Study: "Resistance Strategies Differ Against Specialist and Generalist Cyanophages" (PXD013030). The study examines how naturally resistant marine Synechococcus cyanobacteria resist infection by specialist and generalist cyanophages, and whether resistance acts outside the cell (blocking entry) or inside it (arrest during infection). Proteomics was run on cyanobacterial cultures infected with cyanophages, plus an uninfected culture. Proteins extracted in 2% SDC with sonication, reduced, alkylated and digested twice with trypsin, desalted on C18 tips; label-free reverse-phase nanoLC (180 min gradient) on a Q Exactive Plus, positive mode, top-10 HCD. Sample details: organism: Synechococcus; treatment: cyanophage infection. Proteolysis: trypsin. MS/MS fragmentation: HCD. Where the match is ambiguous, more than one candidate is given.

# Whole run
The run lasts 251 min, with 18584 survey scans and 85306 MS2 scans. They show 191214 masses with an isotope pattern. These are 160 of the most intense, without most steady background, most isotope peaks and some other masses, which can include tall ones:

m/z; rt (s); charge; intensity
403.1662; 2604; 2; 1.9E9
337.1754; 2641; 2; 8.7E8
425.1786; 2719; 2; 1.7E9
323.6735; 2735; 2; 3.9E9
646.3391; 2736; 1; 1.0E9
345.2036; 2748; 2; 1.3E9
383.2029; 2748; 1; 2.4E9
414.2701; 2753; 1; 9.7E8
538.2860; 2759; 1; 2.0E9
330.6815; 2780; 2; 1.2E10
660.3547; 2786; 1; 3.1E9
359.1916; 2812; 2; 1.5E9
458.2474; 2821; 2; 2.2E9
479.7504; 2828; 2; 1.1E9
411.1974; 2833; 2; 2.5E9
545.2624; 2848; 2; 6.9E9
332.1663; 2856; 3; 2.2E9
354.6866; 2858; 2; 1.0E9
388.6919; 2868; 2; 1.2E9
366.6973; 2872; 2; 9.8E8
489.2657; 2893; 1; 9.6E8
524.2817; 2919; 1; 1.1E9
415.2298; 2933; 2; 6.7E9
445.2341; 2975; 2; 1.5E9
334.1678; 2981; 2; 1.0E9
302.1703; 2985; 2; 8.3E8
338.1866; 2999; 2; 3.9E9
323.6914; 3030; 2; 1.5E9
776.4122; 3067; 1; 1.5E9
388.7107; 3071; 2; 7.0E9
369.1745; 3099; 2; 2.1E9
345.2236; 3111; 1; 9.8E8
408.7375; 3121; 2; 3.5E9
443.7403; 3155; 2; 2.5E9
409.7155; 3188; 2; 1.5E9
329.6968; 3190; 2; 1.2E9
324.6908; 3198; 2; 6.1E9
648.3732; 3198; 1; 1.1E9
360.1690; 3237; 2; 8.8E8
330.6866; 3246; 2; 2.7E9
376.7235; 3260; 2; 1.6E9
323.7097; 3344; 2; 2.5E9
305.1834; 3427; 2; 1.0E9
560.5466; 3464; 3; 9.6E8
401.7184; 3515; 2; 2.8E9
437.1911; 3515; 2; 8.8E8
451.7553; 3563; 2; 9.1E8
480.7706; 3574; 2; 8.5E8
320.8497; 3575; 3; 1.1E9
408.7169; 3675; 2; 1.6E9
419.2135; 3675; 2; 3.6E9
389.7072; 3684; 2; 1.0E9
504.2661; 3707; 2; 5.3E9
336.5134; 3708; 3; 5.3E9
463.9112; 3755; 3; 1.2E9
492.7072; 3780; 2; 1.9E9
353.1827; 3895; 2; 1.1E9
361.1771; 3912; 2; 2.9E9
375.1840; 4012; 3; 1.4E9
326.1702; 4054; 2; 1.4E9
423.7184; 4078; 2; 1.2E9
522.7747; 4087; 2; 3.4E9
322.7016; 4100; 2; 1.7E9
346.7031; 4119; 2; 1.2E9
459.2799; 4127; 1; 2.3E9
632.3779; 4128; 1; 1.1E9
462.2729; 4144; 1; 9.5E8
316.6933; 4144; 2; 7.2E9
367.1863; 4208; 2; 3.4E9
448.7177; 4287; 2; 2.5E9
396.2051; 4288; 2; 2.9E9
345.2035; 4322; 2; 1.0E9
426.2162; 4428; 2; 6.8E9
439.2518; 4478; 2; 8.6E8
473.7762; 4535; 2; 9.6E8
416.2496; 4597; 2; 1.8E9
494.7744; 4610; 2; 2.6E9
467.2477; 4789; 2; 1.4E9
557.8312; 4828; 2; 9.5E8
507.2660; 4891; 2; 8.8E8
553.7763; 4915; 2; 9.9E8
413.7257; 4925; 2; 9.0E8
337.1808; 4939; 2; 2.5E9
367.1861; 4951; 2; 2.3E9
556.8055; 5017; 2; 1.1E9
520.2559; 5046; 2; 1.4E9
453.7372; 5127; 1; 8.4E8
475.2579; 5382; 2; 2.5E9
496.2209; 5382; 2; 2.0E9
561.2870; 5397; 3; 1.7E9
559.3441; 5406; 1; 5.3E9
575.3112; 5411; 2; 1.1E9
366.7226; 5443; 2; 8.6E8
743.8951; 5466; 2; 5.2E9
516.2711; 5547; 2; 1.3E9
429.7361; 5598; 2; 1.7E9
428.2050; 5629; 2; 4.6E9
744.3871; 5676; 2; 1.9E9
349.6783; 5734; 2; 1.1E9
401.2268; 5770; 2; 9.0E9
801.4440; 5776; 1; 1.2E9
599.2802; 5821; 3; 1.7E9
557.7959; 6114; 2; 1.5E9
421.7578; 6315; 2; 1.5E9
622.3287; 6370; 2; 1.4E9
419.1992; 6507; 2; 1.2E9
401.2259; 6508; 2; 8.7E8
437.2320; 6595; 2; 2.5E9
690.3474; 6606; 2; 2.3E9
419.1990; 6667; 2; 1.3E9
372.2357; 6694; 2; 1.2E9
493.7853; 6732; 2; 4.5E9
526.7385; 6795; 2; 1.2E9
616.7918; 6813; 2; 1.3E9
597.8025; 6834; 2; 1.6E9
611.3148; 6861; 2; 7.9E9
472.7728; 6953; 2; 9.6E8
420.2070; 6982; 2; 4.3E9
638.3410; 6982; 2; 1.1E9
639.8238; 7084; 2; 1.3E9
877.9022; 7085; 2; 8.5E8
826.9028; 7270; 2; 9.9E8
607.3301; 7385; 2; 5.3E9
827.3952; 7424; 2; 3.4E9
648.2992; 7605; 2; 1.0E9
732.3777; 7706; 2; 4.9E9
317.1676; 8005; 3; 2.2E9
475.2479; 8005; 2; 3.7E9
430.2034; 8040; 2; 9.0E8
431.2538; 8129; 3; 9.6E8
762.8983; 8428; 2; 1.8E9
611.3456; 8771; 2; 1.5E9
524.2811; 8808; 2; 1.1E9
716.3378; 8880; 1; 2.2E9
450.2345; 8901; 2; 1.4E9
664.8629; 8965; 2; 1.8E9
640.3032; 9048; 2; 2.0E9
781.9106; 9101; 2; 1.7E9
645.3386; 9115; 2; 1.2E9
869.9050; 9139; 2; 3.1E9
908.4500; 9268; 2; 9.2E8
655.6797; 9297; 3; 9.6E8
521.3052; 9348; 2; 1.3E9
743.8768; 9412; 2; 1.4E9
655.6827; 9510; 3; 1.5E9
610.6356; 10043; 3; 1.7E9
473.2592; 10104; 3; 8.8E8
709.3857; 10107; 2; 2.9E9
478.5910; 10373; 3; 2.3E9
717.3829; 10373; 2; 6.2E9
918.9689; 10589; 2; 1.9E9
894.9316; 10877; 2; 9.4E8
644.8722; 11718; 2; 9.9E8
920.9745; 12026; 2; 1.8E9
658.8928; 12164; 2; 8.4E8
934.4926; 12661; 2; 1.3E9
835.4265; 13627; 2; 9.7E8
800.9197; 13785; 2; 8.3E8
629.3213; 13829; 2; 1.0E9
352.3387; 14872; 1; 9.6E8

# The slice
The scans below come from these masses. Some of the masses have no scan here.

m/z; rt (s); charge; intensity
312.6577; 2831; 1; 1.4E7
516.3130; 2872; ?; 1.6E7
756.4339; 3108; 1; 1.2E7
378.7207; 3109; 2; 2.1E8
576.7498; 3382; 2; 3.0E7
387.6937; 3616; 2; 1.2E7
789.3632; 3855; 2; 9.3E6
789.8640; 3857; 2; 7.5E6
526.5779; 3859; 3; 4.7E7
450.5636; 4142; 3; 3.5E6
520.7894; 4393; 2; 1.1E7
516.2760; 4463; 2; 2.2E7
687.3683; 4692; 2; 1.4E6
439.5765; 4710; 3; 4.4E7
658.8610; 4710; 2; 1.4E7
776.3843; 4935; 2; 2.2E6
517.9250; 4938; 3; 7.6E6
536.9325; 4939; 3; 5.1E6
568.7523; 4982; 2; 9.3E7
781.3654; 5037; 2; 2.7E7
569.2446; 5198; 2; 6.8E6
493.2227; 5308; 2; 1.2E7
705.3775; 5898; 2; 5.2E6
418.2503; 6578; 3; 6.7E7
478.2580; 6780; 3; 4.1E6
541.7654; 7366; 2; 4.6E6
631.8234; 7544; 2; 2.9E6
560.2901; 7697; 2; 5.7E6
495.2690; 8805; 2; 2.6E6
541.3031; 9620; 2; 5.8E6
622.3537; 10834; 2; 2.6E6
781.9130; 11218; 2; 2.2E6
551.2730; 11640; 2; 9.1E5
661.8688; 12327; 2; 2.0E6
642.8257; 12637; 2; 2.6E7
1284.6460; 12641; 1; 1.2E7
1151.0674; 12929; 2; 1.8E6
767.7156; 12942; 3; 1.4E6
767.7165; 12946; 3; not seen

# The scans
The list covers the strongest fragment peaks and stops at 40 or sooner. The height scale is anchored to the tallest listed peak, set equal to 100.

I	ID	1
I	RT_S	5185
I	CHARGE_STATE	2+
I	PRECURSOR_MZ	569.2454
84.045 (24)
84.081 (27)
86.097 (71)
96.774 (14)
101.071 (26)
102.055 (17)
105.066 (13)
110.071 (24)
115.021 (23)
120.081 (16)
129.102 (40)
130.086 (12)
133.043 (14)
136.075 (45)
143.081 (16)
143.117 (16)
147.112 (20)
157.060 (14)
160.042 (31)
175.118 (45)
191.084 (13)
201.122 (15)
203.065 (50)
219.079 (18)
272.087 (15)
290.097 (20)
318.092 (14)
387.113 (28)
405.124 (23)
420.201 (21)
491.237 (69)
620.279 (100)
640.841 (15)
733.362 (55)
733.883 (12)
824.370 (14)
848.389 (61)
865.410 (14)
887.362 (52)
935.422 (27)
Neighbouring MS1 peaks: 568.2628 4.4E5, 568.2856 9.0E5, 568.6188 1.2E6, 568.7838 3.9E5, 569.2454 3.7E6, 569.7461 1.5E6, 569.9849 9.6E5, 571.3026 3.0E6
Assigned peaks:
ion	m/z
y1+ +R	175.118
y3+ +NM	420.201
y4+ +A	491.237
y5+ +E	620.279
y6+ +L	733.362
y7+ +D	848.389
y8+ +S	935.422
b2+ +SN(deam)	203.065
b3+ +S	290.097
b4+ +D	405.124
b3-H2O+	272.087
b4-H2O+	387.113
internal N(deam)SD	318.092
imm E-H2O	84.045
imm L/I	86.097
imm E	102.055
ID: SN(deam)SDLEANMR, secure

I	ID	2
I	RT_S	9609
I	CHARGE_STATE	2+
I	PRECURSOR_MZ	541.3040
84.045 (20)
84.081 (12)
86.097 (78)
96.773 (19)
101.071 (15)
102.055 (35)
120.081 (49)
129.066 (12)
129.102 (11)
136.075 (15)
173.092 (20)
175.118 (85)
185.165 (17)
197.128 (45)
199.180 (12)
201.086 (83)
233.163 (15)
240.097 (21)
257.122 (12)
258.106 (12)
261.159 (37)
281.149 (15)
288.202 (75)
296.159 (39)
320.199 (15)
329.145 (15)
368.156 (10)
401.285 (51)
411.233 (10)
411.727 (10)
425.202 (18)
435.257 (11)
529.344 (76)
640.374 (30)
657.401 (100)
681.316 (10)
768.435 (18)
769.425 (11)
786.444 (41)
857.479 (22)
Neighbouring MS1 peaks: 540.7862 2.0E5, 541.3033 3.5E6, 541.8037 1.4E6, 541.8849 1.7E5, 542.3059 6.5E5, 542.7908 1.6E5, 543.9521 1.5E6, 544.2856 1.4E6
Assigned peaks:
ion	m/z
y1+ +R	175.118
y2+ +L	288.202
y3+ +L	401.285
y4+ +Q	529.344
y5+ +Q	657.401
y6+ +E	786.444
y7+ +A	857.479
b3+ +(pyro)-QIA	296.159
b4+ +E	425.202
b6+ +QQ	681.316
y5-NH3+	640.374
y6-H2O+	768.435
a1+	84.045
a2+	197.128
internal AE-CO	173.092
internal AE	201.086
internal EQ-H2O	240.097
internal QQ	257.122
internal EQ	258.106
internal AEQ	329.145
imm L/I	86.097
imm Q	101.071
imm E	102.055
ID: (pyro)-QIAEQQLLR, secure

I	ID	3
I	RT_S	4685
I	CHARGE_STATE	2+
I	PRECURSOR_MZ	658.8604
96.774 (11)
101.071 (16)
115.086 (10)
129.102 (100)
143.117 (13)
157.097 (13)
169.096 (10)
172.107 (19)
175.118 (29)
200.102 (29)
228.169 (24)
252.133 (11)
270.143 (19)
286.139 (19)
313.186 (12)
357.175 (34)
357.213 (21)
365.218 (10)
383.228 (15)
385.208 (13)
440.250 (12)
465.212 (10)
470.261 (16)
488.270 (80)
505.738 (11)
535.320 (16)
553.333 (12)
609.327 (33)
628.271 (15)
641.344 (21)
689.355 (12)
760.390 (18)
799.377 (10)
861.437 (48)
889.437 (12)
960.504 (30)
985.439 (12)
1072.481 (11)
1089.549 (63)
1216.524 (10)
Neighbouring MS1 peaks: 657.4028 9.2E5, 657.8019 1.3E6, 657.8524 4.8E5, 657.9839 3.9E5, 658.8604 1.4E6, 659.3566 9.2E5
Assigned peaks:
ion	m/z
y1+ +R	175.118
y6+	689.355
y7+ +A	760.390
y8+ +T	861.437
y9+ +V	960.504
y10+ +E	1089.549
y11++ +K	609.327
b2+ +VK	228.169
b3+ +E	357.213
b9-NH3++	470.261
internal AQL	313.186
imm Q	101.071
ID: VKEVTAQLSGER, secure

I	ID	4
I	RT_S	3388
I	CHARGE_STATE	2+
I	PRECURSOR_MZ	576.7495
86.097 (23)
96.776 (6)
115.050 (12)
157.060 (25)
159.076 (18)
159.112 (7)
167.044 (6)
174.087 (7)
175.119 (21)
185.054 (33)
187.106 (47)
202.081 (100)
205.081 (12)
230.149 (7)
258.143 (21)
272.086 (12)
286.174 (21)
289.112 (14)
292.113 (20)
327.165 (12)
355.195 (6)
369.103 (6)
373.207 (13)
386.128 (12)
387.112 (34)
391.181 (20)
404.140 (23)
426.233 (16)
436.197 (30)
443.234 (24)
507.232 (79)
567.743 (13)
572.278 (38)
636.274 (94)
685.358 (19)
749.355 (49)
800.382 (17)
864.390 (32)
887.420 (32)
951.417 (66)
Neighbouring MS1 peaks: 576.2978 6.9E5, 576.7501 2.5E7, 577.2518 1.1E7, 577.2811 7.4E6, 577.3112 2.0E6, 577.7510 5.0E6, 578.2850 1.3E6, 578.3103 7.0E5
Assigned peaks:
ion	m/z
y1+ +R	175.119
y3+ +NM(ox)	436.197
y4+ +A	507.232
y5+ +E	636.274
y6+ +L	749.355
y7+ +D	864.390
y8+ +S	951.417
b2+ +SN	202.081
b3+ +S	289.112
b4+ +D	404.140
y4-CH4SO+	443.234
y5-CH4SO+	572.278
y6-CH4SO+	685.358
y7-CH4SO+	800.382
y8-CH4SO+	887.420
b2-NH3+	185.054
b3-NH3+	272.086
b4-H2O+	386.128
b4-NH3+	387.112
a2+	174.087
parent-H2O++	567.743
imm L/I	86.097
ID: SNSDLEANM(ox)R, secure

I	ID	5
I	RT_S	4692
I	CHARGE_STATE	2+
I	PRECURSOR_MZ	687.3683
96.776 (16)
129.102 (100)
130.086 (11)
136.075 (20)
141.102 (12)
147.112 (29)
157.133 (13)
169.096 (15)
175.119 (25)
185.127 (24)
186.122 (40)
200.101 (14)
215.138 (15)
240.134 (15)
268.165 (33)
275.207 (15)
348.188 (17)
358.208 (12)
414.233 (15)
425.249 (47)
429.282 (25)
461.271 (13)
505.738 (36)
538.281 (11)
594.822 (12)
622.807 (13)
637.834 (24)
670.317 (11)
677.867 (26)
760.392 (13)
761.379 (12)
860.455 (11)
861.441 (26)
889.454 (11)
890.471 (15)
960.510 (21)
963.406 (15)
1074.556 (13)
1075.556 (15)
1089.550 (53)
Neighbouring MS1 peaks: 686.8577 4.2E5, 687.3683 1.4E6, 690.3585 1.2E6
Assigned peaks:
ion	m/z
y1+ +R	175.119
y7+	760.392
y8+ +T	861.441
y9+ +V	960.510
y10+ +E	1089.550
y11++ +K(cam)	637.834
b3+ +VK(cam)E	414.233
b2-NH3+	268.165
ID: VK(cam)EVTAQLSGER, uncertain

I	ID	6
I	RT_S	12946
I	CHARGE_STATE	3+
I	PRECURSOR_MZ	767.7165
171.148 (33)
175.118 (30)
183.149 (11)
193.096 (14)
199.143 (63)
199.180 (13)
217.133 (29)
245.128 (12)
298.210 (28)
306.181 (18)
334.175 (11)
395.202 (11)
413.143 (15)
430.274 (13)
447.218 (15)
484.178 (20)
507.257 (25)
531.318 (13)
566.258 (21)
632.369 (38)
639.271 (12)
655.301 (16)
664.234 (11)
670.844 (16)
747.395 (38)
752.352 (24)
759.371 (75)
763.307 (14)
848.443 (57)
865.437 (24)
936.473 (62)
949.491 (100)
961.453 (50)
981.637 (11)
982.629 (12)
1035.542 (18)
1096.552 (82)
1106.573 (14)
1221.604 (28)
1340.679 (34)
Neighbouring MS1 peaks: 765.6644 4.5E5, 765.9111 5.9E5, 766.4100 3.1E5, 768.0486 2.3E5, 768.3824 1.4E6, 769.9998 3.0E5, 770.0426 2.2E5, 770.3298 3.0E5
Assigned peaks:
ion	m/z
y1+ +R	175.118
y4+ +AAL	430.274
y5+ +T	531.318
y6+ +T	632.369
y7+ +D	747.395
y8+ +T	848.443
y9+ +T	949.491
y10+ +F	1096.552
y12+ +PF	1340.679
y12++	670.844
b2+ +VV	199.143
b3+ +V	298.210
b10+	961.453
a2+	171.148
internal PF-CO	217.133
internal PF	245.128
ID: VVVFGAGC(cam)GNPFFTTDTTAALR, secure

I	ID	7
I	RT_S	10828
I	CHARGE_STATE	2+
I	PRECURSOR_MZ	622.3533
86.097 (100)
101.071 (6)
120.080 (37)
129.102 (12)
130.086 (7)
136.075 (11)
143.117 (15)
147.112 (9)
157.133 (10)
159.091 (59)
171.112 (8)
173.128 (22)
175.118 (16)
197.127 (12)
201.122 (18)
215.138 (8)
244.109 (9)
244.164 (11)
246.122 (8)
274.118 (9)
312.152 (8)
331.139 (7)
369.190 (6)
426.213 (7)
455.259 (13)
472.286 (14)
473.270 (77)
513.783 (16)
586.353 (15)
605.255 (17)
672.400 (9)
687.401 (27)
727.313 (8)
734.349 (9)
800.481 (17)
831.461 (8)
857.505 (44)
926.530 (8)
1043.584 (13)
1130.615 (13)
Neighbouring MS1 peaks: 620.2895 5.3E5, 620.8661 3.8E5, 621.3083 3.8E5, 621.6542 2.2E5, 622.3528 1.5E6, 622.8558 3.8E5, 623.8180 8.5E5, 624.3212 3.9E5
Assigned peaks:
ion	m/z
y1+ +K	147.112
y4+ +PTQ	473.270
y5+ +I	586.353
y6+ +T	687.401
y7+ +L	800.481
y8+ +G	857.505
y9+ +W	1043.584
y10+ +S	1130.615
b2+ +IS	201.122
y1-H2O+	129.102
y1-NH3+	130.086
y4-H2O+	455.259
y9-NH3++	513.783
b3-H2O+	369.190
b4-H2O+	426.213
a2+	173.128
internal GL-CO	143.117
internal GL	171.112
internal LT-H2O	197.127
internal LT	215.138
internal WG	244.109
internal SW-CO	246.122
internal SW	274.118
internal SWG	331.139
imm L/I	86.097
imm Q	101.071
imm W	159.091
ID: ISWGLTIPTQK, secure

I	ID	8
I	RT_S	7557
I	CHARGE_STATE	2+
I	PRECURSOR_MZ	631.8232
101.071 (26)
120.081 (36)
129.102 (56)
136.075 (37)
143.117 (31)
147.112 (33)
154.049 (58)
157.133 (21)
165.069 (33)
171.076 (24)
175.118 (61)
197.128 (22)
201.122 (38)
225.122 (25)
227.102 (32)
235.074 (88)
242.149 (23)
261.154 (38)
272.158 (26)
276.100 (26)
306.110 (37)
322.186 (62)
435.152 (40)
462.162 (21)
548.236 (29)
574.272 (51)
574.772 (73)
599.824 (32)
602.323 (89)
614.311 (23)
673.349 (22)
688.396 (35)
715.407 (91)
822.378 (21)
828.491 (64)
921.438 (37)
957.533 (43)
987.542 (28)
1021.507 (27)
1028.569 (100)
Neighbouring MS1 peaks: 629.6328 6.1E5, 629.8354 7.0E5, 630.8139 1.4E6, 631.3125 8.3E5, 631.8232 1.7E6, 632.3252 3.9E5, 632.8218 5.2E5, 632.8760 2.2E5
Assigned peaks:
ion	m/z
y1+ +R	175.118
y5+	602.323
y6+ +I	715.407
y7+ +L	828.491
y8+ +E	957.533
y9+ +A	1028.569
b2+ +SM(ox)	235.074
b3+ +A	306.110
b4+ +E	435.152
b5+ +L	548.236
b2-CH4SO+	171.076
parent-CH4SO++	599.824
imm Q	101.071
ID: SM(ox)AELIAEQVR, secure

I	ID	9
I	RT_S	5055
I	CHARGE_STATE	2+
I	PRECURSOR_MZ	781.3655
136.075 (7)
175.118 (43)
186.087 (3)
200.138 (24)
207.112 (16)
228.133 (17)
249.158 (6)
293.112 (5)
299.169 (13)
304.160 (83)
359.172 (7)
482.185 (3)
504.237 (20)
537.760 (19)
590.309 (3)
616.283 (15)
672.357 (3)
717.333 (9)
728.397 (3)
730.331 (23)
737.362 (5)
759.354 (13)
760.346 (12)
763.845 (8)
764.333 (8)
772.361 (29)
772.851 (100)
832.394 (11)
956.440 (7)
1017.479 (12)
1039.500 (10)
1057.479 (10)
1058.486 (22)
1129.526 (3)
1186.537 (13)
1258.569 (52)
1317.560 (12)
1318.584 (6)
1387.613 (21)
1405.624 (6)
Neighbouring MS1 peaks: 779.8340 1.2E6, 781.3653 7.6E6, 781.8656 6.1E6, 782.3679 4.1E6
Assigned peaks:
ion	m/z
y1+ +R	175.118
y2+ +E	304.160
y4+ +AE	504.237
y6+ +PE	730.331
y9++ +TSR	537.760
b2+ +NL	228.133
b3+ +M	359.172
b7+	832.394
b9+ +PE	1058.486
b10+ +A	1129.526
b11+ +E	1258.569
b12+ +E	1387.613
y8-NH3+	956.440
y9-NH3+	1057.479
y10-NH3+	1186.537
y11-NH3+	1317.560
a2+	200.138
parent-H2O++	772.361
parent-NH3++	772.851
ID: NLMETSRPEAEER, secure

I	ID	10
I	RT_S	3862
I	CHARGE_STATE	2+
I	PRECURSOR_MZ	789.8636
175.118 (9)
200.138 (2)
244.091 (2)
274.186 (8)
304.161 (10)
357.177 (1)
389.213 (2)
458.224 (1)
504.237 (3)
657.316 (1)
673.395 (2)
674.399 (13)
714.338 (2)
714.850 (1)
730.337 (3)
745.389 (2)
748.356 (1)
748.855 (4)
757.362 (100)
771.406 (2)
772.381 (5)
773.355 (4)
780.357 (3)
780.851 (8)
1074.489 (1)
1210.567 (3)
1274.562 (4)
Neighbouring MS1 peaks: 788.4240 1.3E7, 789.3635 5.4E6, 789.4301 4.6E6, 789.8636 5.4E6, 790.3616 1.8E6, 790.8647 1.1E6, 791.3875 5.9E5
Assigned peaks:
ion	m/z
y1+ +R	175.118
y2+ +E	304.161
y4+ +AE	504.237
y6+ +PE	730.337
b9+	1074.489
b11+ +AE	1274.562
b11-CH4SO+	1210.567
a2+	200.138
parent-CH4SO++	757.362
parent-H2O++	780.357
parent-NH3++	780.851
ID: NLM(ox)ETSRPEAEER as its M+1 isotope, favoured

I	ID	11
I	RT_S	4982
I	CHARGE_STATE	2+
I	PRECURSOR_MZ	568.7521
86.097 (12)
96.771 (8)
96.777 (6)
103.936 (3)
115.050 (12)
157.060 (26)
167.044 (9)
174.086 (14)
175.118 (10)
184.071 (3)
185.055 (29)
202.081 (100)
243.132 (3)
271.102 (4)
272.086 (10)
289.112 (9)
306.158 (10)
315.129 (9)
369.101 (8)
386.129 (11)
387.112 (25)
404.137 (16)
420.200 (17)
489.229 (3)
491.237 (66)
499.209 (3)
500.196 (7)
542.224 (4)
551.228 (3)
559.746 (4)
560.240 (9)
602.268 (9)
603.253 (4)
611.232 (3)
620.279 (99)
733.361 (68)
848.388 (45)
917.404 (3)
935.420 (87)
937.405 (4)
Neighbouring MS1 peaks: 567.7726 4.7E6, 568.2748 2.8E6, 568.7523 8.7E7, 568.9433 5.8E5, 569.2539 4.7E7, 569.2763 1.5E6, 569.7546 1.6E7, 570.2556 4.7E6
Compared with scan 1, the neutral mass is about 0.99 Da lighter. Recurring here: scan 1's y1+, y3+, y4+, y5+, y6+, y7+ and y8+. Shifted by that mass: scan 1's b2+ to 202.081, b3+ to 289.112, b4+ to 404.137.
Assigned peaks:
ion	m/z
y1+ +R	175.118
y2+ +M	306.158
y3+ +N	420.200
y4+ +A	491.237
y5+ +E	620.279
y6+ +L	733.361
y7+ +D	848.388
y8+ +S	935.420
b2+ +SN	202.081
b3+ +S	289.112
b4+ +D	404.137
y5-H2O+	602.268
y5-NH3+	603.253
y8-H2O+	917.404
b2-H2O+	184.071
b2-NH3+	185.055
b3-H2O+	271.102
b3-NH3+	272.086
b4-H2O+	386.129
b4-NH3+	387.112
b5-H2O+	499.209
b5-NH3+	500.196
a2+	174.086
parent-H2O++	559.746
parent-NH3++	560.240
internal LE	243.132
internal EAN	315.129
imm L/I	86.097
ID: SNSDLEANMR, secure

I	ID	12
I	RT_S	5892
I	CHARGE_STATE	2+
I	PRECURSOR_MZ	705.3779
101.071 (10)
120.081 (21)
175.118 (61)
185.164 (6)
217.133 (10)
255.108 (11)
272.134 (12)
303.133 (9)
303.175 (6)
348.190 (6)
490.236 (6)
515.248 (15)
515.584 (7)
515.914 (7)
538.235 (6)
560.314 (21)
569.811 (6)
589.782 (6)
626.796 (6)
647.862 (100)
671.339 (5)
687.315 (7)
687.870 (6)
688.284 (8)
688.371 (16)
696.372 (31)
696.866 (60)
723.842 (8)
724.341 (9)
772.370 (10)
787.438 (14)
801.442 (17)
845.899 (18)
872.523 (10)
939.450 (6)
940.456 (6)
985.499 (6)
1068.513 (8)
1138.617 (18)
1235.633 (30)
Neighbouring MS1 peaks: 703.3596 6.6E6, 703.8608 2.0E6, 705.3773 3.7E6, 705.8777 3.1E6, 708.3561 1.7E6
Assigned peaks:
ion	m/z
y1+ +R	175.118
y8+	872.523
y10+ +HE	1138.617
y10++	569.811
y11++ +R	647.862
b2+ +DR	272.134
b4+ +HE	538.235
b11+	1235.633
b2-NH3+	255.108
parent-H2O++	696.372
parent-NH3++	696.866
ID: DRHELATVVVDR, probable

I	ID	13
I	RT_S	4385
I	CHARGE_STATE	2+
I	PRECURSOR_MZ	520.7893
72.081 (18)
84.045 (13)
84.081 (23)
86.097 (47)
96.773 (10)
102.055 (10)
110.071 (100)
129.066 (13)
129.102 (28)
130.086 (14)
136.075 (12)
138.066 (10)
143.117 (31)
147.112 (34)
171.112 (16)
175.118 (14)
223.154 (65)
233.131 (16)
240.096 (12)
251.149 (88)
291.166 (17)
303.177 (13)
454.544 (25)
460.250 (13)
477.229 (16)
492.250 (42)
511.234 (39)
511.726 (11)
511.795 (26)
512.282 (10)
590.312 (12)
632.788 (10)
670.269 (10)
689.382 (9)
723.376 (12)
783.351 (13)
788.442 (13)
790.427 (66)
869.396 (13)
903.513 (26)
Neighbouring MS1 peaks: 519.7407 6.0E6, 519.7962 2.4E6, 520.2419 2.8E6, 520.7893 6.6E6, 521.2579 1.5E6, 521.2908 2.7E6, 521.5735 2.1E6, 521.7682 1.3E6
Assigned peaks:
ion	m/z
y1+ +K	147.112
y3+ +GS	291.166
y5+ +GE	477.229
y6+ +I	590.312
y7+ +V	689.382
y8+ +T	790.427
y9+ +L	903.513
b2+ +HL	251.149
y1-H2O+	129.102
y1-NH3+	130.086
a2+	223.154
internal IG-CO	143.117
internal IG	171.112
imm V	72.081
imm E-H2O	84.045
imm K-NH3	84.081
imm L/I	86.097
imm E	102.055
imm H	110.071
ID: HLTVIGEGSK, secure

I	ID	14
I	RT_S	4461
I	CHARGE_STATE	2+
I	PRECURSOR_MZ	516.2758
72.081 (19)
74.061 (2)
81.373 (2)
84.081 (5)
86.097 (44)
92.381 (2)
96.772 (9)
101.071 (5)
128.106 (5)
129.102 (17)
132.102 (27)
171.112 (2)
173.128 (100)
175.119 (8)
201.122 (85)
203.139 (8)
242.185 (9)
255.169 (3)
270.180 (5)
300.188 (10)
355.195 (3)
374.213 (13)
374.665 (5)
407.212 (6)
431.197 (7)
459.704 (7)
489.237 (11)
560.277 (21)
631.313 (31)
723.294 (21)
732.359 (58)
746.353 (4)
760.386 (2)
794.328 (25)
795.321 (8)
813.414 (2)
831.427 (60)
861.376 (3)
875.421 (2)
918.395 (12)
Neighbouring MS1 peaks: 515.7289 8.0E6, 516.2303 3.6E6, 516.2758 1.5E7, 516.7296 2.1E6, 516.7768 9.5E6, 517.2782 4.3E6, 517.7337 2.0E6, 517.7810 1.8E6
Assigned peaks:
ion	m/z
y1+ +R	175.119
y4+ +AAG	374.213
y5+ +D	489.237
y6+ +A	560.277
y7+ +A	631.313
y8+ +T	732.359
y9+ +V	831.427
b2+ +TV	201.122
b3+ +V	300.188
y9-H2O+	813.414
y9-H2O++	407.212
a1+	74.061
a2+	173.128
imm V	72.081
ID: TVVTAADAAGR, secure

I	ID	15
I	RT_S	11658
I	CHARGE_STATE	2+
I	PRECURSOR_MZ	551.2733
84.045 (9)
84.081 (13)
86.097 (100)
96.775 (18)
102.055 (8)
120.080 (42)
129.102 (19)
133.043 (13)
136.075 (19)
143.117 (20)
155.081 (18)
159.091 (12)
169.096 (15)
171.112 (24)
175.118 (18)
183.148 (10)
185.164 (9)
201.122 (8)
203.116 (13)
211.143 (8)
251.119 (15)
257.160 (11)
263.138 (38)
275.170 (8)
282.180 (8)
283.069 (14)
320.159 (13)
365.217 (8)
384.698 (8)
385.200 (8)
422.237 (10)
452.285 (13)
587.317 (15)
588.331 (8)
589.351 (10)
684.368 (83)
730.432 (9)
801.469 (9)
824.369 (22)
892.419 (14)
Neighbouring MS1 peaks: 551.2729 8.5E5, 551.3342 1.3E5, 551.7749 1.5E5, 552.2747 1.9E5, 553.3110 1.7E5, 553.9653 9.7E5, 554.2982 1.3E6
Assigned peaks:
ion	m/z
y2+ +PF	263.138
y3+ +G	320.159
y6+ +PGL	587.317
y7+ +P	684.368
b2+ +GL	171.112
a2+	143.117
internal PG	155.081
internal LS	201.122
internal PPGL	365.217
internal PPGLG	422.237
imm L/I	86.097
imm F	120.080
imm C(cam)	133.043
ID: GLSC(cam)PPGLGPF, secure

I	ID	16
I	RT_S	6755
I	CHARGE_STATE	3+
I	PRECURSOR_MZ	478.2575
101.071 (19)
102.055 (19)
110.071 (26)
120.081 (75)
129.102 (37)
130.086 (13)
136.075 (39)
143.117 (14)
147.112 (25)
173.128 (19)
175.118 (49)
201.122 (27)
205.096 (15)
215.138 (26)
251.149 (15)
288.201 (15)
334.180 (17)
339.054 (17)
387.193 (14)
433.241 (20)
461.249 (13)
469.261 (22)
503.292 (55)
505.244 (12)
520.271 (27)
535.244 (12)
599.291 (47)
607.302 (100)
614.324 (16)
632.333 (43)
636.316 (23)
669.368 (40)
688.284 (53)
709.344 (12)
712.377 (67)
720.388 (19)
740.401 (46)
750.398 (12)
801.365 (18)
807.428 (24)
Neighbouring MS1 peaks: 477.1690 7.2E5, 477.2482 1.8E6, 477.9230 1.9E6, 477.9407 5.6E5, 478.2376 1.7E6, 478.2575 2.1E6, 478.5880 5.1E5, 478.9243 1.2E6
Assigned peaks:
ion	m/z
y1+ +K	147.112
y5+	433.241
y6+ +S	520.271
y7+ +S	607.302
y8+ +L	720.388
b2+ +LH	251.149
b5+ +GYQ	599.291
b6+ +L	712.377
y1-H2O+	129.102
y1-NH3+	130.086
y2-NH3+	201.122
imm Q	101.071
imm H	110.071
imm Y	136.075
ID: LHGYQLLSSGGTAK as its M+1 isotope, secure

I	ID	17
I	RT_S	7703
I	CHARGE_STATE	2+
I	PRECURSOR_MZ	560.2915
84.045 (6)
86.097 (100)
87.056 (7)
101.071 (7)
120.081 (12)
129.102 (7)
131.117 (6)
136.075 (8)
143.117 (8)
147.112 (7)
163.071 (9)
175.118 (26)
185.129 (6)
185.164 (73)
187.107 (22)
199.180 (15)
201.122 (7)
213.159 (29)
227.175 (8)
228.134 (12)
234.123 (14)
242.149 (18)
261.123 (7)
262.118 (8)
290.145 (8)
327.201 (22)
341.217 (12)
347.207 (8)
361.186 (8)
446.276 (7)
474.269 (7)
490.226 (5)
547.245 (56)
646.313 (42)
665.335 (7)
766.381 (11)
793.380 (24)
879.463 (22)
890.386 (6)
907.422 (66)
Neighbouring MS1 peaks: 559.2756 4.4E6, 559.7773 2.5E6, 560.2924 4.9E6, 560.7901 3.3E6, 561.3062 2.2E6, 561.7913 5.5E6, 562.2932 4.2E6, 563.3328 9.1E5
Assigned peaks:
ion	m/z
y1+ +R	175.118
y2+ +D	290.145
y4+ +AE	490.226
y5+ +G	547.245
y6+ +V	646.313
y7+ +F	793.380
y8+ +N	907.422
b2+ +VI	213.159
b3+ +N	327.201
b4+ +F	474.269
a2+	185.164
a4+	446.276
internal IN	228.134
internal NF-CO	234.123
internal NF	262.118
internal NFV	361.186
imm E-H2O	84.045
imm L/I	86.097
imm N	87.056
imm F	120.081
ID: VINFVGAEDR, secure

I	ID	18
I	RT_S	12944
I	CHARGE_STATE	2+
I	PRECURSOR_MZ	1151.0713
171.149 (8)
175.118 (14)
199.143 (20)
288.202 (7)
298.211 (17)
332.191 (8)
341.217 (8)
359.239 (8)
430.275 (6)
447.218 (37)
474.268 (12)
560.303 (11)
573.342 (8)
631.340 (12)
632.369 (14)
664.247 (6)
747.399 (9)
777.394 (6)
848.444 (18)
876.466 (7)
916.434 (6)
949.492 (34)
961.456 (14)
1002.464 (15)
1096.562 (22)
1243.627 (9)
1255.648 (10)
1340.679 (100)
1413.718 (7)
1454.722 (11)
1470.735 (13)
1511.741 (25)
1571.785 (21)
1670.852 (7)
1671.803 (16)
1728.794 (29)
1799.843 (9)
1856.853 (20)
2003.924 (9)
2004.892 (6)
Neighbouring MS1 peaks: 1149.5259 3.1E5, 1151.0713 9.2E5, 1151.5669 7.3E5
The same neutral mass as scan 6, at another charge and at about the same time. Recurring here: that scan's y1+, y4+, y6+, y7+, y8+, y9+, y10+ and y12+.
Assigned peaks:
ion	m/z
y1+ +R	175.118
y2+ +L	288.202
y3+ +A	359.239
y4+ +A	430.275
y6+ +TT	632.369
y7+ +D	747.399
y8+ +T	848.444
y9+ +T	949.492
y10+ +F	1096.562
y11+ +F	1243.627
y12+ +P	1340.679
y13+ +N	1454.722
y14+ +G	1511.741
y16+ +GC(cam)	1728.794
y17+ +A	1799.843
y18+ +G	1856.853
y19+ +F	2003.924
y19++	1002.464
b2+ +VV	199.143
b3+ +V	298.211
b6+ +FGA	573.342
b10+	961.456
a2+	171.149
ID: VVVFGAGC(cam)GNPFFTTDTTAALR, secure

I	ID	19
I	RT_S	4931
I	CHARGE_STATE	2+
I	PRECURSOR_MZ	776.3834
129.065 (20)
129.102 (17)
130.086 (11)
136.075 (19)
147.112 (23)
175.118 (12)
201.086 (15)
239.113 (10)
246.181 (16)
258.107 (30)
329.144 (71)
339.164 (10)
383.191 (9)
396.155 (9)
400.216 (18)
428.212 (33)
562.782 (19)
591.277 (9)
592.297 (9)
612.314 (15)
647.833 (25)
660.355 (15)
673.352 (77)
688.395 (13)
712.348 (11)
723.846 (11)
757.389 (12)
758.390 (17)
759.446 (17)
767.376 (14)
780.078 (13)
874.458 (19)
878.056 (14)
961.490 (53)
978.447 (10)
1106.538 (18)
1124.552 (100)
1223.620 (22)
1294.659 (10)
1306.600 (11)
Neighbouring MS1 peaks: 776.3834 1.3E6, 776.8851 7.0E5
Assigned peaks:
ion	m/z
y1+ +K	147.112
y2+ +V	246.181
y6+	688.395
y8+ +DA	874.458
y9+ +S	961.490
y10+ +Y	1124.552
y10++	562.782
y11+ +V	1223.620
y11++	612.314
y12+ +A	1294.659
y12++	647.833
y13++ +E	712.348
b2+ +GA	129.065
b3+ +E	258.107
b4+ +A	329.144
b5+ +V	428.212
b6+ +Y	591.277
y1-H2O+	129.102
y1-NH3+	130.086
y10-H2O+	1106.538
a5+	400.216
parent-H2O++	767.376
internal AE	201.086
imm Y	136.075
ID: GAEAVYSDAGKQEVK, secure

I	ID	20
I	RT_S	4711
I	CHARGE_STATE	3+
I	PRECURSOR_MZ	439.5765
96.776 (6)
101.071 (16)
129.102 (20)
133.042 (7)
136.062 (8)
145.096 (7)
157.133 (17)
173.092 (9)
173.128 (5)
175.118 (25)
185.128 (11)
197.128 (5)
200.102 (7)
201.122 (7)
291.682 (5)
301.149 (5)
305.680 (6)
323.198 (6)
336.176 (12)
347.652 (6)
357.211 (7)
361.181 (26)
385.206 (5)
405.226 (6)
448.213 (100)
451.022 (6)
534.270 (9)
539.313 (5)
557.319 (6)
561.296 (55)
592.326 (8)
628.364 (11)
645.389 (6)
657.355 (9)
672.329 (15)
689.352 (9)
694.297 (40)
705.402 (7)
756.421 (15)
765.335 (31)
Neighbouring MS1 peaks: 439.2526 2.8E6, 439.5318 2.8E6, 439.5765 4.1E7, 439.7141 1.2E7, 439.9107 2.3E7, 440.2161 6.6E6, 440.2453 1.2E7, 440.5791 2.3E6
Same neutral mass as scan 3, in a different charge state and at about the same time. The peaks in common include scan 3's b3+, y1+ and y6+.
Assigned peaks:
ion	m/z
y1+ +R	175.118
y3+ +GE	361.181
y4+ +S	448.213
y5+ +L	561.296
y6+ +Q	689.352
b3+ +VKE	357.211
b6+ +VTA	628.364
b7+ +Q	756.421
y6-NH3+	672.329
y6-H2O++	336.176
b5-H2O+	539.313
b6-H2O++	305.680
internal TA-CO	145.096
internal TA	173.092
internal VT-CO	173.128
internal AQ	200.102
internal VT	201.122
internal TAQ	301.149
imm Q	101.071
ID: VKEVTAQLSGER, secure

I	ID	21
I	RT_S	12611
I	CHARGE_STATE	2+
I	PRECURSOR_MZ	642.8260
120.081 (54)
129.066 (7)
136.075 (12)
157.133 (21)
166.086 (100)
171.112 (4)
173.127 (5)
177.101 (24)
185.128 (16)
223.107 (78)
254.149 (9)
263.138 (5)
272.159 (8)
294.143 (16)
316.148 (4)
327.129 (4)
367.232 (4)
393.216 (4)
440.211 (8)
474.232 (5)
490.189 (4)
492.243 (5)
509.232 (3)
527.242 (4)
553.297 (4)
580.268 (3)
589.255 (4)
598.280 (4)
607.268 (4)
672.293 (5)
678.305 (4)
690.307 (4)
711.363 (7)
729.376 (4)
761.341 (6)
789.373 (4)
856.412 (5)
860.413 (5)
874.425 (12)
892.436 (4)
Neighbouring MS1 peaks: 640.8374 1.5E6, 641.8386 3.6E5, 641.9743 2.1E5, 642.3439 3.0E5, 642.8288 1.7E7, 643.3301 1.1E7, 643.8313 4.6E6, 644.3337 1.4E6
Assigned peaks:
ion	m/z
y1+ +F	166.086
y2+ +G	223.107
y3+ +A	294.143
b2+ +AL	185.128
b3+ +S	272.159
b8+	729.376
b9+ +Y	892.436
b3-H2O+	254.149
b4-H2O+	367.232
b6-H2O+	553.297
b8-H2O+	711.363
b9-H2O+	874.425
a2+	157.133
internal AG	129.066
internal VA	171.112
internal YV	263.138
internal SID	316.148
imm F	120.081
imm Y	136.075
ID: ALSIDAGTYVAGF, secure

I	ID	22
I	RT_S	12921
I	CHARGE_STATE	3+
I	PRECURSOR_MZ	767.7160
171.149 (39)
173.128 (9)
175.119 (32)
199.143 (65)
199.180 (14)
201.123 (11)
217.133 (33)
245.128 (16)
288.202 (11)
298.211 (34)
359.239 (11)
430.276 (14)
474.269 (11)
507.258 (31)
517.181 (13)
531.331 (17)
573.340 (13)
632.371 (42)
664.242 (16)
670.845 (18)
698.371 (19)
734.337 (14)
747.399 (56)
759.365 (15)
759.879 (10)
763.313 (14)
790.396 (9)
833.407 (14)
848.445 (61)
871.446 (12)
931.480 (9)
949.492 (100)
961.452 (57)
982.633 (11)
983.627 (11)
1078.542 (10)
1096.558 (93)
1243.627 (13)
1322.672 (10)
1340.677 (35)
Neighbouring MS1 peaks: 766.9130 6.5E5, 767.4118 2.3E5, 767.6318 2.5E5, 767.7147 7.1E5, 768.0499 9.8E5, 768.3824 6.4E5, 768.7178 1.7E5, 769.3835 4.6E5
The same precursor as scan 6 and at about the same time. Shared peaks include scan 6's y4+, y6+, y7+, y8+, y9+, y10+, y12+ and y12++.
Assigned peaks:
ion	m/z
y1+ +R	175.119
y2+ +L	288.202
y3+ +A	359.239
y4+ +A	430.276
y6+ +TT	632.371
y7+ +D	747.399
y8+ +T	848.445
y9+ +T	949.492
y10+ +F	1096.558
y11+ +F	1243.627
y12+ +P	1340.677
y12++	670.845
b2+ +VV	199.143
b3+ +V	298.211
b6+ +FGA	573.340
b8+ +GC(cam)	790.396
b10+ +GN	961.452
y9-H2O+	931.480
y10-H2O+	1078.542
y12-H2O+	1322.672
a2+	171.149
internal PF-CO	217.133
internal PF	245.128
ID: VVVFGAGC(cam)GNPFFTTDTTAALR, secure

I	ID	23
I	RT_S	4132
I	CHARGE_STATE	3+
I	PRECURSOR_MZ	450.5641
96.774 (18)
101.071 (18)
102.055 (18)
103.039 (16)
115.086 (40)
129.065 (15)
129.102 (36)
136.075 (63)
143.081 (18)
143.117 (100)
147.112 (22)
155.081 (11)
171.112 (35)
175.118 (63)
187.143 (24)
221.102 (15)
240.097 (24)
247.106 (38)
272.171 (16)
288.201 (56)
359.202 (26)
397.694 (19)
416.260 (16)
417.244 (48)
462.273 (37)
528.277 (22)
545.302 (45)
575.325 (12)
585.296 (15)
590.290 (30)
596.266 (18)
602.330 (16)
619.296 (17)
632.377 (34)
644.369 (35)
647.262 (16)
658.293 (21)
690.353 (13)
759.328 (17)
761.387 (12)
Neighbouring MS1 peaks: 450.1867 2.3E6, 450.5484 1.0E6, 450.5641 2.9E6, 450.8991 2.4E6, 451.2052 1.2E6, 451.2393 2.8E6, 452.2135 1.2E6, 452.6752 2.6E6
Assigned peaks:
ion	m/z
y1+ +R	175.118
y4+ +K(cam)SQ	575.325
y5+ +D	690.353
y6+ +A	761.387
y10++	590.290
b2+ +GI	171.112
a2+	143.117
imm Q	101.071
imm Y	136.075
ID: GIGPTYADK(cam)SQR, uncertain

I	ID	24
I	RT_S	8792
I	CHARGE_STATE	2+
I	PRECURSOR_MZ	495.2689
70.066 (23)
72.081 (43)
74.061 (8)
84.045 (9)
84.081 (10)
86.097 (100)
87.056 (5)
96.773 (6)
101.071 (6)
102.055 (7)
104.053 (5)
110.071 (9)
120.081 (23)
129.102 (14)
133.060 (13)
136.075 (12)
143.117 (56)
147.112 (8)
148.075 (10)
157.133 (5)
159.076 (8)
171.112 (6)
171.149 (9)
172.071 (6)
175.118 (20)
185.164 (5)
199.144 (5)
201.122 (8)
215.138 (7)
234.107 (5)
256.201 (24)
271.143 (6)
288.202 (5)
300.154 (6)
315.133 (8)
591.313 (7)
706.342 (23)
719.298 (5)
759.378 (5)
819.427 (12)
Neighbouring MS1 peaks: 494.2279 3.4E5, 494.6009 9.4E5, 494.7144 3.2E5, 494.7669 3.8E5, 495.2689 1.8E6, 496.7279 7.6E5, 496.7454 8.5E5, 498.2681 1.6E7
Assigned peaks:
ion	m/z
y1+ +K	147.112
y5+	591.313
y6+ +D	706.342
y7+ +L	819.427
b1+ +(cam)-L	171.112
y1-H2O+	129.102
a1+	143.117
a2+	256.201
internal DLA	300.154
imm E-H2O	84.045
imm K-NH3	84.081
imm L/I	86.097
imm E	102.055
imm M	104.053
ID: (cam)-LLDLAMEK, favoured

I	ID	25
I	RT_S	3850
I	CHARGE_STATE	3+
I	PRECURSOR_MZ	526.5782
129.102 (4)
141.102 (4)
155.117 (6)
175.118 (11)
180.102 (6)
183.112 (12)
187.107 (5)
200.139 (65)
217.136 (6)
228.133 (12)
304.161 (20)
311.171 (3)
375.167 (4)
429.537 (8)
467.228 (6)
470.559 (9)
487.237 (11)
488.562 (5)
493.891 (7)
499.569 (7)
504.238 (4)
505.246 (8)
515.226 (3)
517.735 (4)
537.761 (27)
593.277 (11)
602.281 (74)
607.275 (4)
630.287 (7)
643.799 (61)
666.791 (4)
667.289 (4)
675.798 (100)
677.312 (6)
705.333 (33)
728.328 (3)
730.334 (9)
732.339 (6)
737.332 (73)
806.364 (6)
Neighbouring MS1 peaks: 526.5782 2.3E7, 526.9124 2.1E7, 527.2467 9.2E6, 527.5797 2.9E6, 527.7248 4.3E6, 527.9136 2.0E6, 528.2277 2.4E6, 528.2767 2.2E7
Against scan 9, the neutral mass is about 16.00 Da heavier. Recurring here: scan 9's b2+, y1+, y2+, y4+, y6+ and y9++. Shifted by that mass: scan 9's b3+ to 375.167.
Assigned peaks:
ion	m/z
y1+ +R	175.118
y2+ +E	304.161
y4+ +AE	504.238
y6+ +PE	730.334
y8++ +SR	487.237
y9++ +T	537.761
y10++ +E	602.281
y11++ +M(ox)	675.798
y12++ +L	732.339
y12+++	488.562
b2+ +NL	228.133
b3+ +M(ox)	375.167
y10-H2O++	593.277
y11-CH4SO++	643.799
y11-H2O++	666.791
y11-NH3++	667.289
b3-CH4SO+	311.171
a2+	200.139
parent-CH4SO+++	505.246
ID: NLM(ox)ETSRPEAEER, secure

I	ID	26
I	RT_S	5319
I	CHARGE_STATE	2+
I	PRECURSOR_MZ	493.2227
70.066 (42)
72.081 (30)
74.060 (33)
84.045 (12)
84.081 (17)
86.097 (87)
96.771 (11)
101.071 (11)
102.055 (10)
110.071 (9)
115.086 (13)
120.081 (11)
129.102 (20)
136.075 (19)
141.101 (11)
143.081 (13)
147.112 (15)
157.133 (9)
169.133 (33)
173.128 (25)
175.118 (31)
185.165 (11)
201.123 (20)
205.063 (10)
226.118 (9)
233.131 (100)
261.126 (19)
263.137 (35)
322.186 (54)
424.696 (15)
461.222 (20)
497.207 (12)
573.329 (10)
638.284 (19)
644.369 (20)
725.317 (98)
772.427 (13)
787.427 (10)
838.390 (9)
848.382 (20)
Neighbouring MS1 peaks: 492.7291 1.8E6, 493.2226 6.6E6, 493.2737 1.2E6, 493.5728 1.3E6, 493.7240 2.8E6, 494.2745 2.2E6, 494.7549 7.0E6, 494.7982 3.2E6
Assigned peaks:
ion	m/z
y1+ +R	175.118
y2+ +F	322.186
y5+ +SND	638.284
y6+ +S	725.317
b2+ +M(ox)I	261.126
a2+	233.131
parent-CH4SO++	461.222
internal IS-CO	173.128
internal IS	201.123
imm L/I	86.097
imm F	120.081
ID: M(ox)ISSNDFR, secure

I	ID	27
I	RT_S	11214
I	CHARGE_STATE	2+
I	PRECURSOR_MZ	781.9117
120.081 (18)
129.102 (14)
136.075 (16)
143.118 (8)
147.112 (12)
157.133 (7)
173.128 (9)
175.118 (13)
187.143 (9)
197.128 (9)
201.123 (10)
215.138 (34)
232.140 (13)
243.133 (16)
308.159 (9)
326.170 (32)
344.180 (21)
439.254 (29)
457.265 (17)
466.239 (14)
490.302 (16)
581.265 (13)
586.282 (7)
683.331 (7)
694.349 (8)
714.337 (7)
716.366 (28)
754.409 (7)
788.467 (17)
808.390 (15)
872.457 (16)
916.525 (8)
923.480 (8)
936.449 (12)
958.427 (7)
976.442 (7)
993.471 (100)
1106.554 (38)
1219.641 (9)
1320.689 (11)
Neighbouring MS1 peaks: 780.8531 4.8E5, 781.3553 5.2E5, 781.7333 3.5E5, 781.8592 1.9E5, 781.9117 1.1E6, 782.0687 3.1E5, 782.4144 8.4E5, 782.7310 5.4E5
Assigned peaks:
ion	m/z
y1+ +R	175.118
y2+ +G	232.140
y4+ +AY	466.239
y5+ +D	581.265
y6+ +I	694.349
y7+ +N	808.390
y8+ +Q	936.449
y9+ +G	993.471
y10+ +L	1106.554
y11+ +L	1219.641
y12+ +T	1320.689
b2+ +EI	243.133
b3+ +T	344.180
b4+ +L	457.265
y9-NH3+	976.442
b3-H2O+	326.170
b4-H2O+	439.254
a2+	215.138
imm Y	136.075
ID: EITLLGQNIDAYGR, secure

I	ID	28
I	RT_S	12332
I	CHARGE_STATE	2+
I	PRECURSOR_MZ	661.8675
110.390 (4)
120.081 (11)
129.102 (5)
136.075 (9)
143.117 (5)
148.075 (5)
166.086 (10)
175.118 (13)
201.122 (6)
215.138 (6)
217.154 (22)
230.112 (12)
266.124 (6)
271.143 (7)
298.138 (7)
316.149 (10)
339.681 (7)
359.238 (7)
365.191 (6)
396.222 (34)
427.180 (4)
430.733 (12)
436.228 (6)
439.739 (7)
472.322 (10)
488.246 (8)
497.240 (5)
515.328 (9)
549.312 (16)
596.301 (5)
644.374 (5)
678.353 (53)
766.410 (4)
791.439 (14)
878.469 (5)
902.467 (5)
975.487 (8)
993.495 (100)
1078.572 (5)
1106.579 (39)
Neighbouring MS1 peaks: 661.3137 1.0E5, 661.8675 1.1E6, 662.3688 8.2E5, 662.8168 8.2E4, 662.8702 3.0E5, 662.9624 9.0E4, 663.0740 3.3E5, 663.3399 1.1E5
Assigned peaks:
ion	m/z
y2+ +VV	217.154
b2+ +HQ	266.124
b3+ +V	365.191
b4+ +A	436.228
b5+ +L	549.312
b6+ +E	678.353
b6++	339.681
b7+ +L	791.439
b7++	396.222
b8+ +S	878.469
b8++	439.739
b9+ +D	993.495
b10+ +L	1106.579
b8-H2O++	430.733
b9-H2O+	975.487
b9-H2O++	488.246
internal LS	201.122
internal LSD-H2O	298.138
internal LSD	316.149
ID: HQVALELSDLVV, secure

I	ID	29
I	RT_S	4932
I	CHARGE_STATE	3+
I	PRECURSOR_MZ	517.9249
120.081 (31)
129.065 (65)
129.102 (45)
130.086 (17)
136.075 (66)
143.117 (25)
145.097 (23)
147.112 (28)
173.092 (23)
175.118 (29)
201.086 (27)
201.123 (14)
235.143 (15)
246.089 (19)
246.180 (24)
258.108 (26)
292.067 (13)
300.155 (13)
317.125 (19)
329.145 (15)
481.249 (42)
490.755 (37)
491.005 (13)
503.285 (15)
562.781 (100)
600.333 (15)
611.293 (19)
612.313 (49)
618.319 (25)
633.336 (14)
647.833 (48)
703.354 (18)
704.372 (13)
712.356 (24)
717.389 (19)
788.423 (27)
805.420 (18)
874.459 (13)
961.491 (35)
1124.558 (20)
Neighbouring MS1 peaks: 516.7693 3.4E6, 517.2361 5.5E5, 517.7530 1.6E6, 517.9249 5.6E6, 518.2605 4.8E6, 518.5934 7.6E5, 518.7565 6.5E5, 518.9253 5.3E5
Same neutral mass as scan 19, at another charge and at about the same time. The peaks in common include scan 19's y2+, y8+, y9+, y10+, y10++, y11++, y12++ and y13++.
Assigned peaks:
ion	m/z
y1+ +K	147.112
y2+ +V	246.180
y4+ +QE	503.285
y8+	874.459
y9+ +S	961.491
y9++	481.249
y10+ +Y	1124.558
y10++	562.781
y11++ +V	612.313
y12++ +A	647.833
y13++ +E	712.356
b2+ +GA	129.065
b3+ +E	258.108
b4+ +A	329.145
y1-H2O+	129.102
y1-NH3+	130.086
y13-H2O++	703.354
internal AE-CO	173.092
internal AE	201.086
internal EAV	300.155
imm Y	136.075
ID: GAEAVYSDAGKQEVK, secure

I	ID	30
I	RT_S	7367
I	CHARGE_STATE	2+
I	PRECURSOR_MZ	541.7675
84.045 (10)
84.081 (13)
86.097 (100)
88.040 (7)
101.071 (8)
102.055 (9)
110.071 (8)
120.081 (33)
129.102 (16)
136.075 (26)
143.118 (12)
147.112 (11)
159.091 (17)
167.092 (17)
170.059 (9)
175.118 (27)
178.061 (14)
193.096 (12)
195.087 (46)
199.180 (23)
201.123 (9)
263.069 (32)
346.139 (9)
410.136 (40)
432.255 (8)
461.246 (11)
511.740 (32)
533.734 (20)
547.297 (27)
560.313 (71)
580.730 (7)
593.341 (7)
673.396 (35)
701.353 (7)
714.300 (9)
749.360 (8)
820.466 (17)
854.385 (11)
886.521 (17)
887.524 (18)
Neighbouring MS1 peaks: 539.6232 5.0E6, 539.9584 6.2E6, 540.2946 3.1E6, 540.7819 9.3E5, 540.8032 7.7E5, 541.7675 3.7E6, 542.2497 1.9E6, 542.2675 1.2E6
Assigned peaks:
ion	m/z
y1+ +R	175.118
y4+ +ASV	432.255
y6+ +GA	560.313
y7+ +I	673.396
y8+ +F	820.466
b2+ +M(ox)D	263.069
b3+ +F	410.136
b3-CH4SO+	346.139
imm L/I	86.097
imm D	88.040
imm F	120.081
ID: M(ox)DFIGAASVR, secure

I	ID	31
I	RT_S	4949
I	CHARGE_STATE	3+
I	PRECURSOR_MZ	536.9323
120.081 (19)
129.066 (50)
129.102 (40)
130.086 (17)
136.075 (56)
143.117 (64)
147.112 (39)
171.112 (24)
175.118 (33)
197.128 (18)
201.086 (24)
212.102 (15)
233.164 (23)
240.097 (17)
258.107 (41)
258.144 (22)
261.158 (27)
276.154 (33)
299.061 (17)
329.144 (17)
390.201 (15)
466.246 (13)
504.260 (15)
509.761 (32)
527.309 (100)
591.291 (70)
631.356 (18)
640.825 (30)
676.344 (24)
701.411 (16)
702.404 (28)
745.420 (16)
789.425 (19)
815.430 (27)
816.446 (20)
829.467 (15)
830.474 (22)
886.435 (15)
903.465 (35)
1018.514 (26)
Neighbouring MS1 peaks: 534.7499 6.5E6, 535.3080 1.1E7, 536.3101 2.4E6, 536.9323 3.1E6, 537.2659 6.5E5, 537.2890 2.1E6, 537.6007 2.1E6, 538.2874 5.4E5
Compared with scan 29, this peptide measures about 57.02 Da heavier. The peaks in common include that scan's b2+, b3+, b4+ and y1+. Shifted by that mass, divided by the ion's charge: that scan's y9+ to 1018.514, y9++ to 509.761, y10++ to 591.291, y11++ to 640.825, y12++ to 676.344.
Assigned peaks:
ion	m/z
y1+ +K	147.112
y6+	745.420
y8++ +DA	466.246
y9+ +S	1018.514
y9++	509.761
y10++ +Y	591.291
y11++ +V	640.825
y12++ +A	676.344
b2+ +GA	129.066
b3+ +E	258.107
b4+ +A	329.144
y1-H2O+	129.102
y1-NH3+	130.086
b3-H2O+	240.097
internal AV-CO	143.117
internal AV	171.112
internal AE	201.086
imm Y	136.075
ID: GAEAVYSDAGK(cam)QEVK, uncertain; or GAEAVYSDAGKQE(cam)VK, outside chance

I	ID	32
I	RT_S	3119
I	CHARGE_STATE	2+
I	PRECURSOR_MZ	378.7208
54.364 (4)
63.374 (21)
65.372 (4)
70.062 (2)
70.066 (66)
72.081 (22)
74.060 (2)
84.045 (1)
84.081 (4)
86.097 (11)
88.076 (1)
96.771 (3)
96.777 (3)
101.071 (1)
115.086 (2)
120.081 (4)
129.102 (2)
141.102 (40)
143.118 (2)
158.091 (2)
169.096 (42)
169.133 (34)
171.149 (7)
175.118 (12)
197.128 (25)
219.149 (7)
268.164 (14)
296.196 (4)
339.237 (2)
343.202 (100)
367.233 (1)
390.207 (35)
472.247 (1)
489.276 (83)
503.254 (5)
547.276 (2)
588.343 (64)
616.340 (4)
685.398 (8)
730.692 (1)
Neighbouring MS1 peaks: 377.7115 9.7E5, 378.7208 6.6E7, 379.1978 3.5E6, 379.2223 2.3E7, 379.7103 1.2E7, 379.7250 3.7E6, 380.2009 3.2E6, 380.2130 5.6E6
Assigned peaks:
ion	m/z
y1+ +R	175.118
y3+ +SQ	390.207
y4+ +V	489.276
y5+ +V	588.343
y6+ +P	685.398
y6++	343.202
b2+ +AP	169.096
b3+ +V	268.164
b4+ +V	367.233
y1-NH3+	158.091
y4-NH3+	472.247
a2+	141.102
a4+	339.237
internal PV-CO	169.133
internal PV	197.128
internal PVV	296.196
imm P	70.066
imm V	72.081
imm Q-NH3	84.045
imm Q	101.071
ID: APVVSQR, secure

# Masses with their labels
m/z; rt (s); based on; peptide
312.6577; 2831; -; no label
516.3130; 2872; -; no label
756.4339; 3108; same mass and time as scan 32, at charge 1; APVVSQR
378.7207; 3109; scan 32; APVVSQR
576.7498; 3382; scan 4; SNSDLEANM(ox)R
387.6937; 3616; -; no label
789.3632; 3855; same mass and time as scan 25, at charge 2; NLM(ox)ETSRPEAEER
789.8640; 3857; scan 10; NLM(ox)ETSRPEAEER as its M+1 isotope (uncertain)
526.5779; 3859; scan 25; NLM(ox)ETSRPEAEER
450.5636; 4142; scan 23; GIGPTYADK(cam)SQR (only a guess)
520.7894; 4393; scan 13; HLTVIGEGSK
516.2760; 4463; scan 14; TVVTAADAAGR
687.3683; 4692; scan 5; VK(cam)EVTAQLSGER (only a guess)
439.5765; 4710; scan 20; VKEVTAQLSGER
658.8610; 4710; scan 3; VKEVTAQLSGER
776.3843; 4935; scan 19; GAEAVYSDAGKQEVK
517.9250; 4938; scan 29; GAEAVYSDAGKQEVK
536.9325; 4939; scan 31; GAEAVYSDAGK(cam)QEVK (uncertain)
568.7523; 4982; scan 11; SNSDLEANMR
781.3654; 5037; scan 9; NLMETSRPEAEER
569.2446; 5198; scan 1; SN(deam)SDLEANMR
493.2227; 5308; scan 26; M(ox)ISSNDFR
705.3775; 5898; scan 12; DRHELATVVVDR
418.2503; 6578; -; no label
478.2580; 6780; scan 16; LHGYQLLSSGGTAK as its M+1 isotope
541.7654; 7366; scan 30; M(ox)DFIGAASVR
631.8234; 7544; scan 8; SM(ox)AELIAEQVR
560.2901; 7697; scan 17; VINFVGAEDR
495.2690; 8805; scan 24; (cam)-LLDLAMEK (uncertain)
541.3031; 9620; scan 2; (pyro)-QIAEQQLLR
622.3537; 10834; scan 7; ISWGLTIPTQK
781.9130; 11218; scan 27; EITLLGQNIDAYGR
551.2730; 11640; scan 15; GLSC(cam)PPGLGPF
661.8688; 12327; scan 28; HQVALELSDLVV
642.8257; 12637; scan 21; ALSIDAGTYVAGF
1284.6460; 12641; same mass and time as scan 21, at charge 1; ALSIDAGTYVAGF
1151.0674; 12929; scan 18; VVVFGAGC(cam)GNPFFTTDTTAALR
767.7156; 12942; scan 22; VVVFGAGC(cam)GNPFFTTDTTAALR
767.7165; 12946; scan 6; VVVFGAGC(cam)GNPFFTTDTTAALR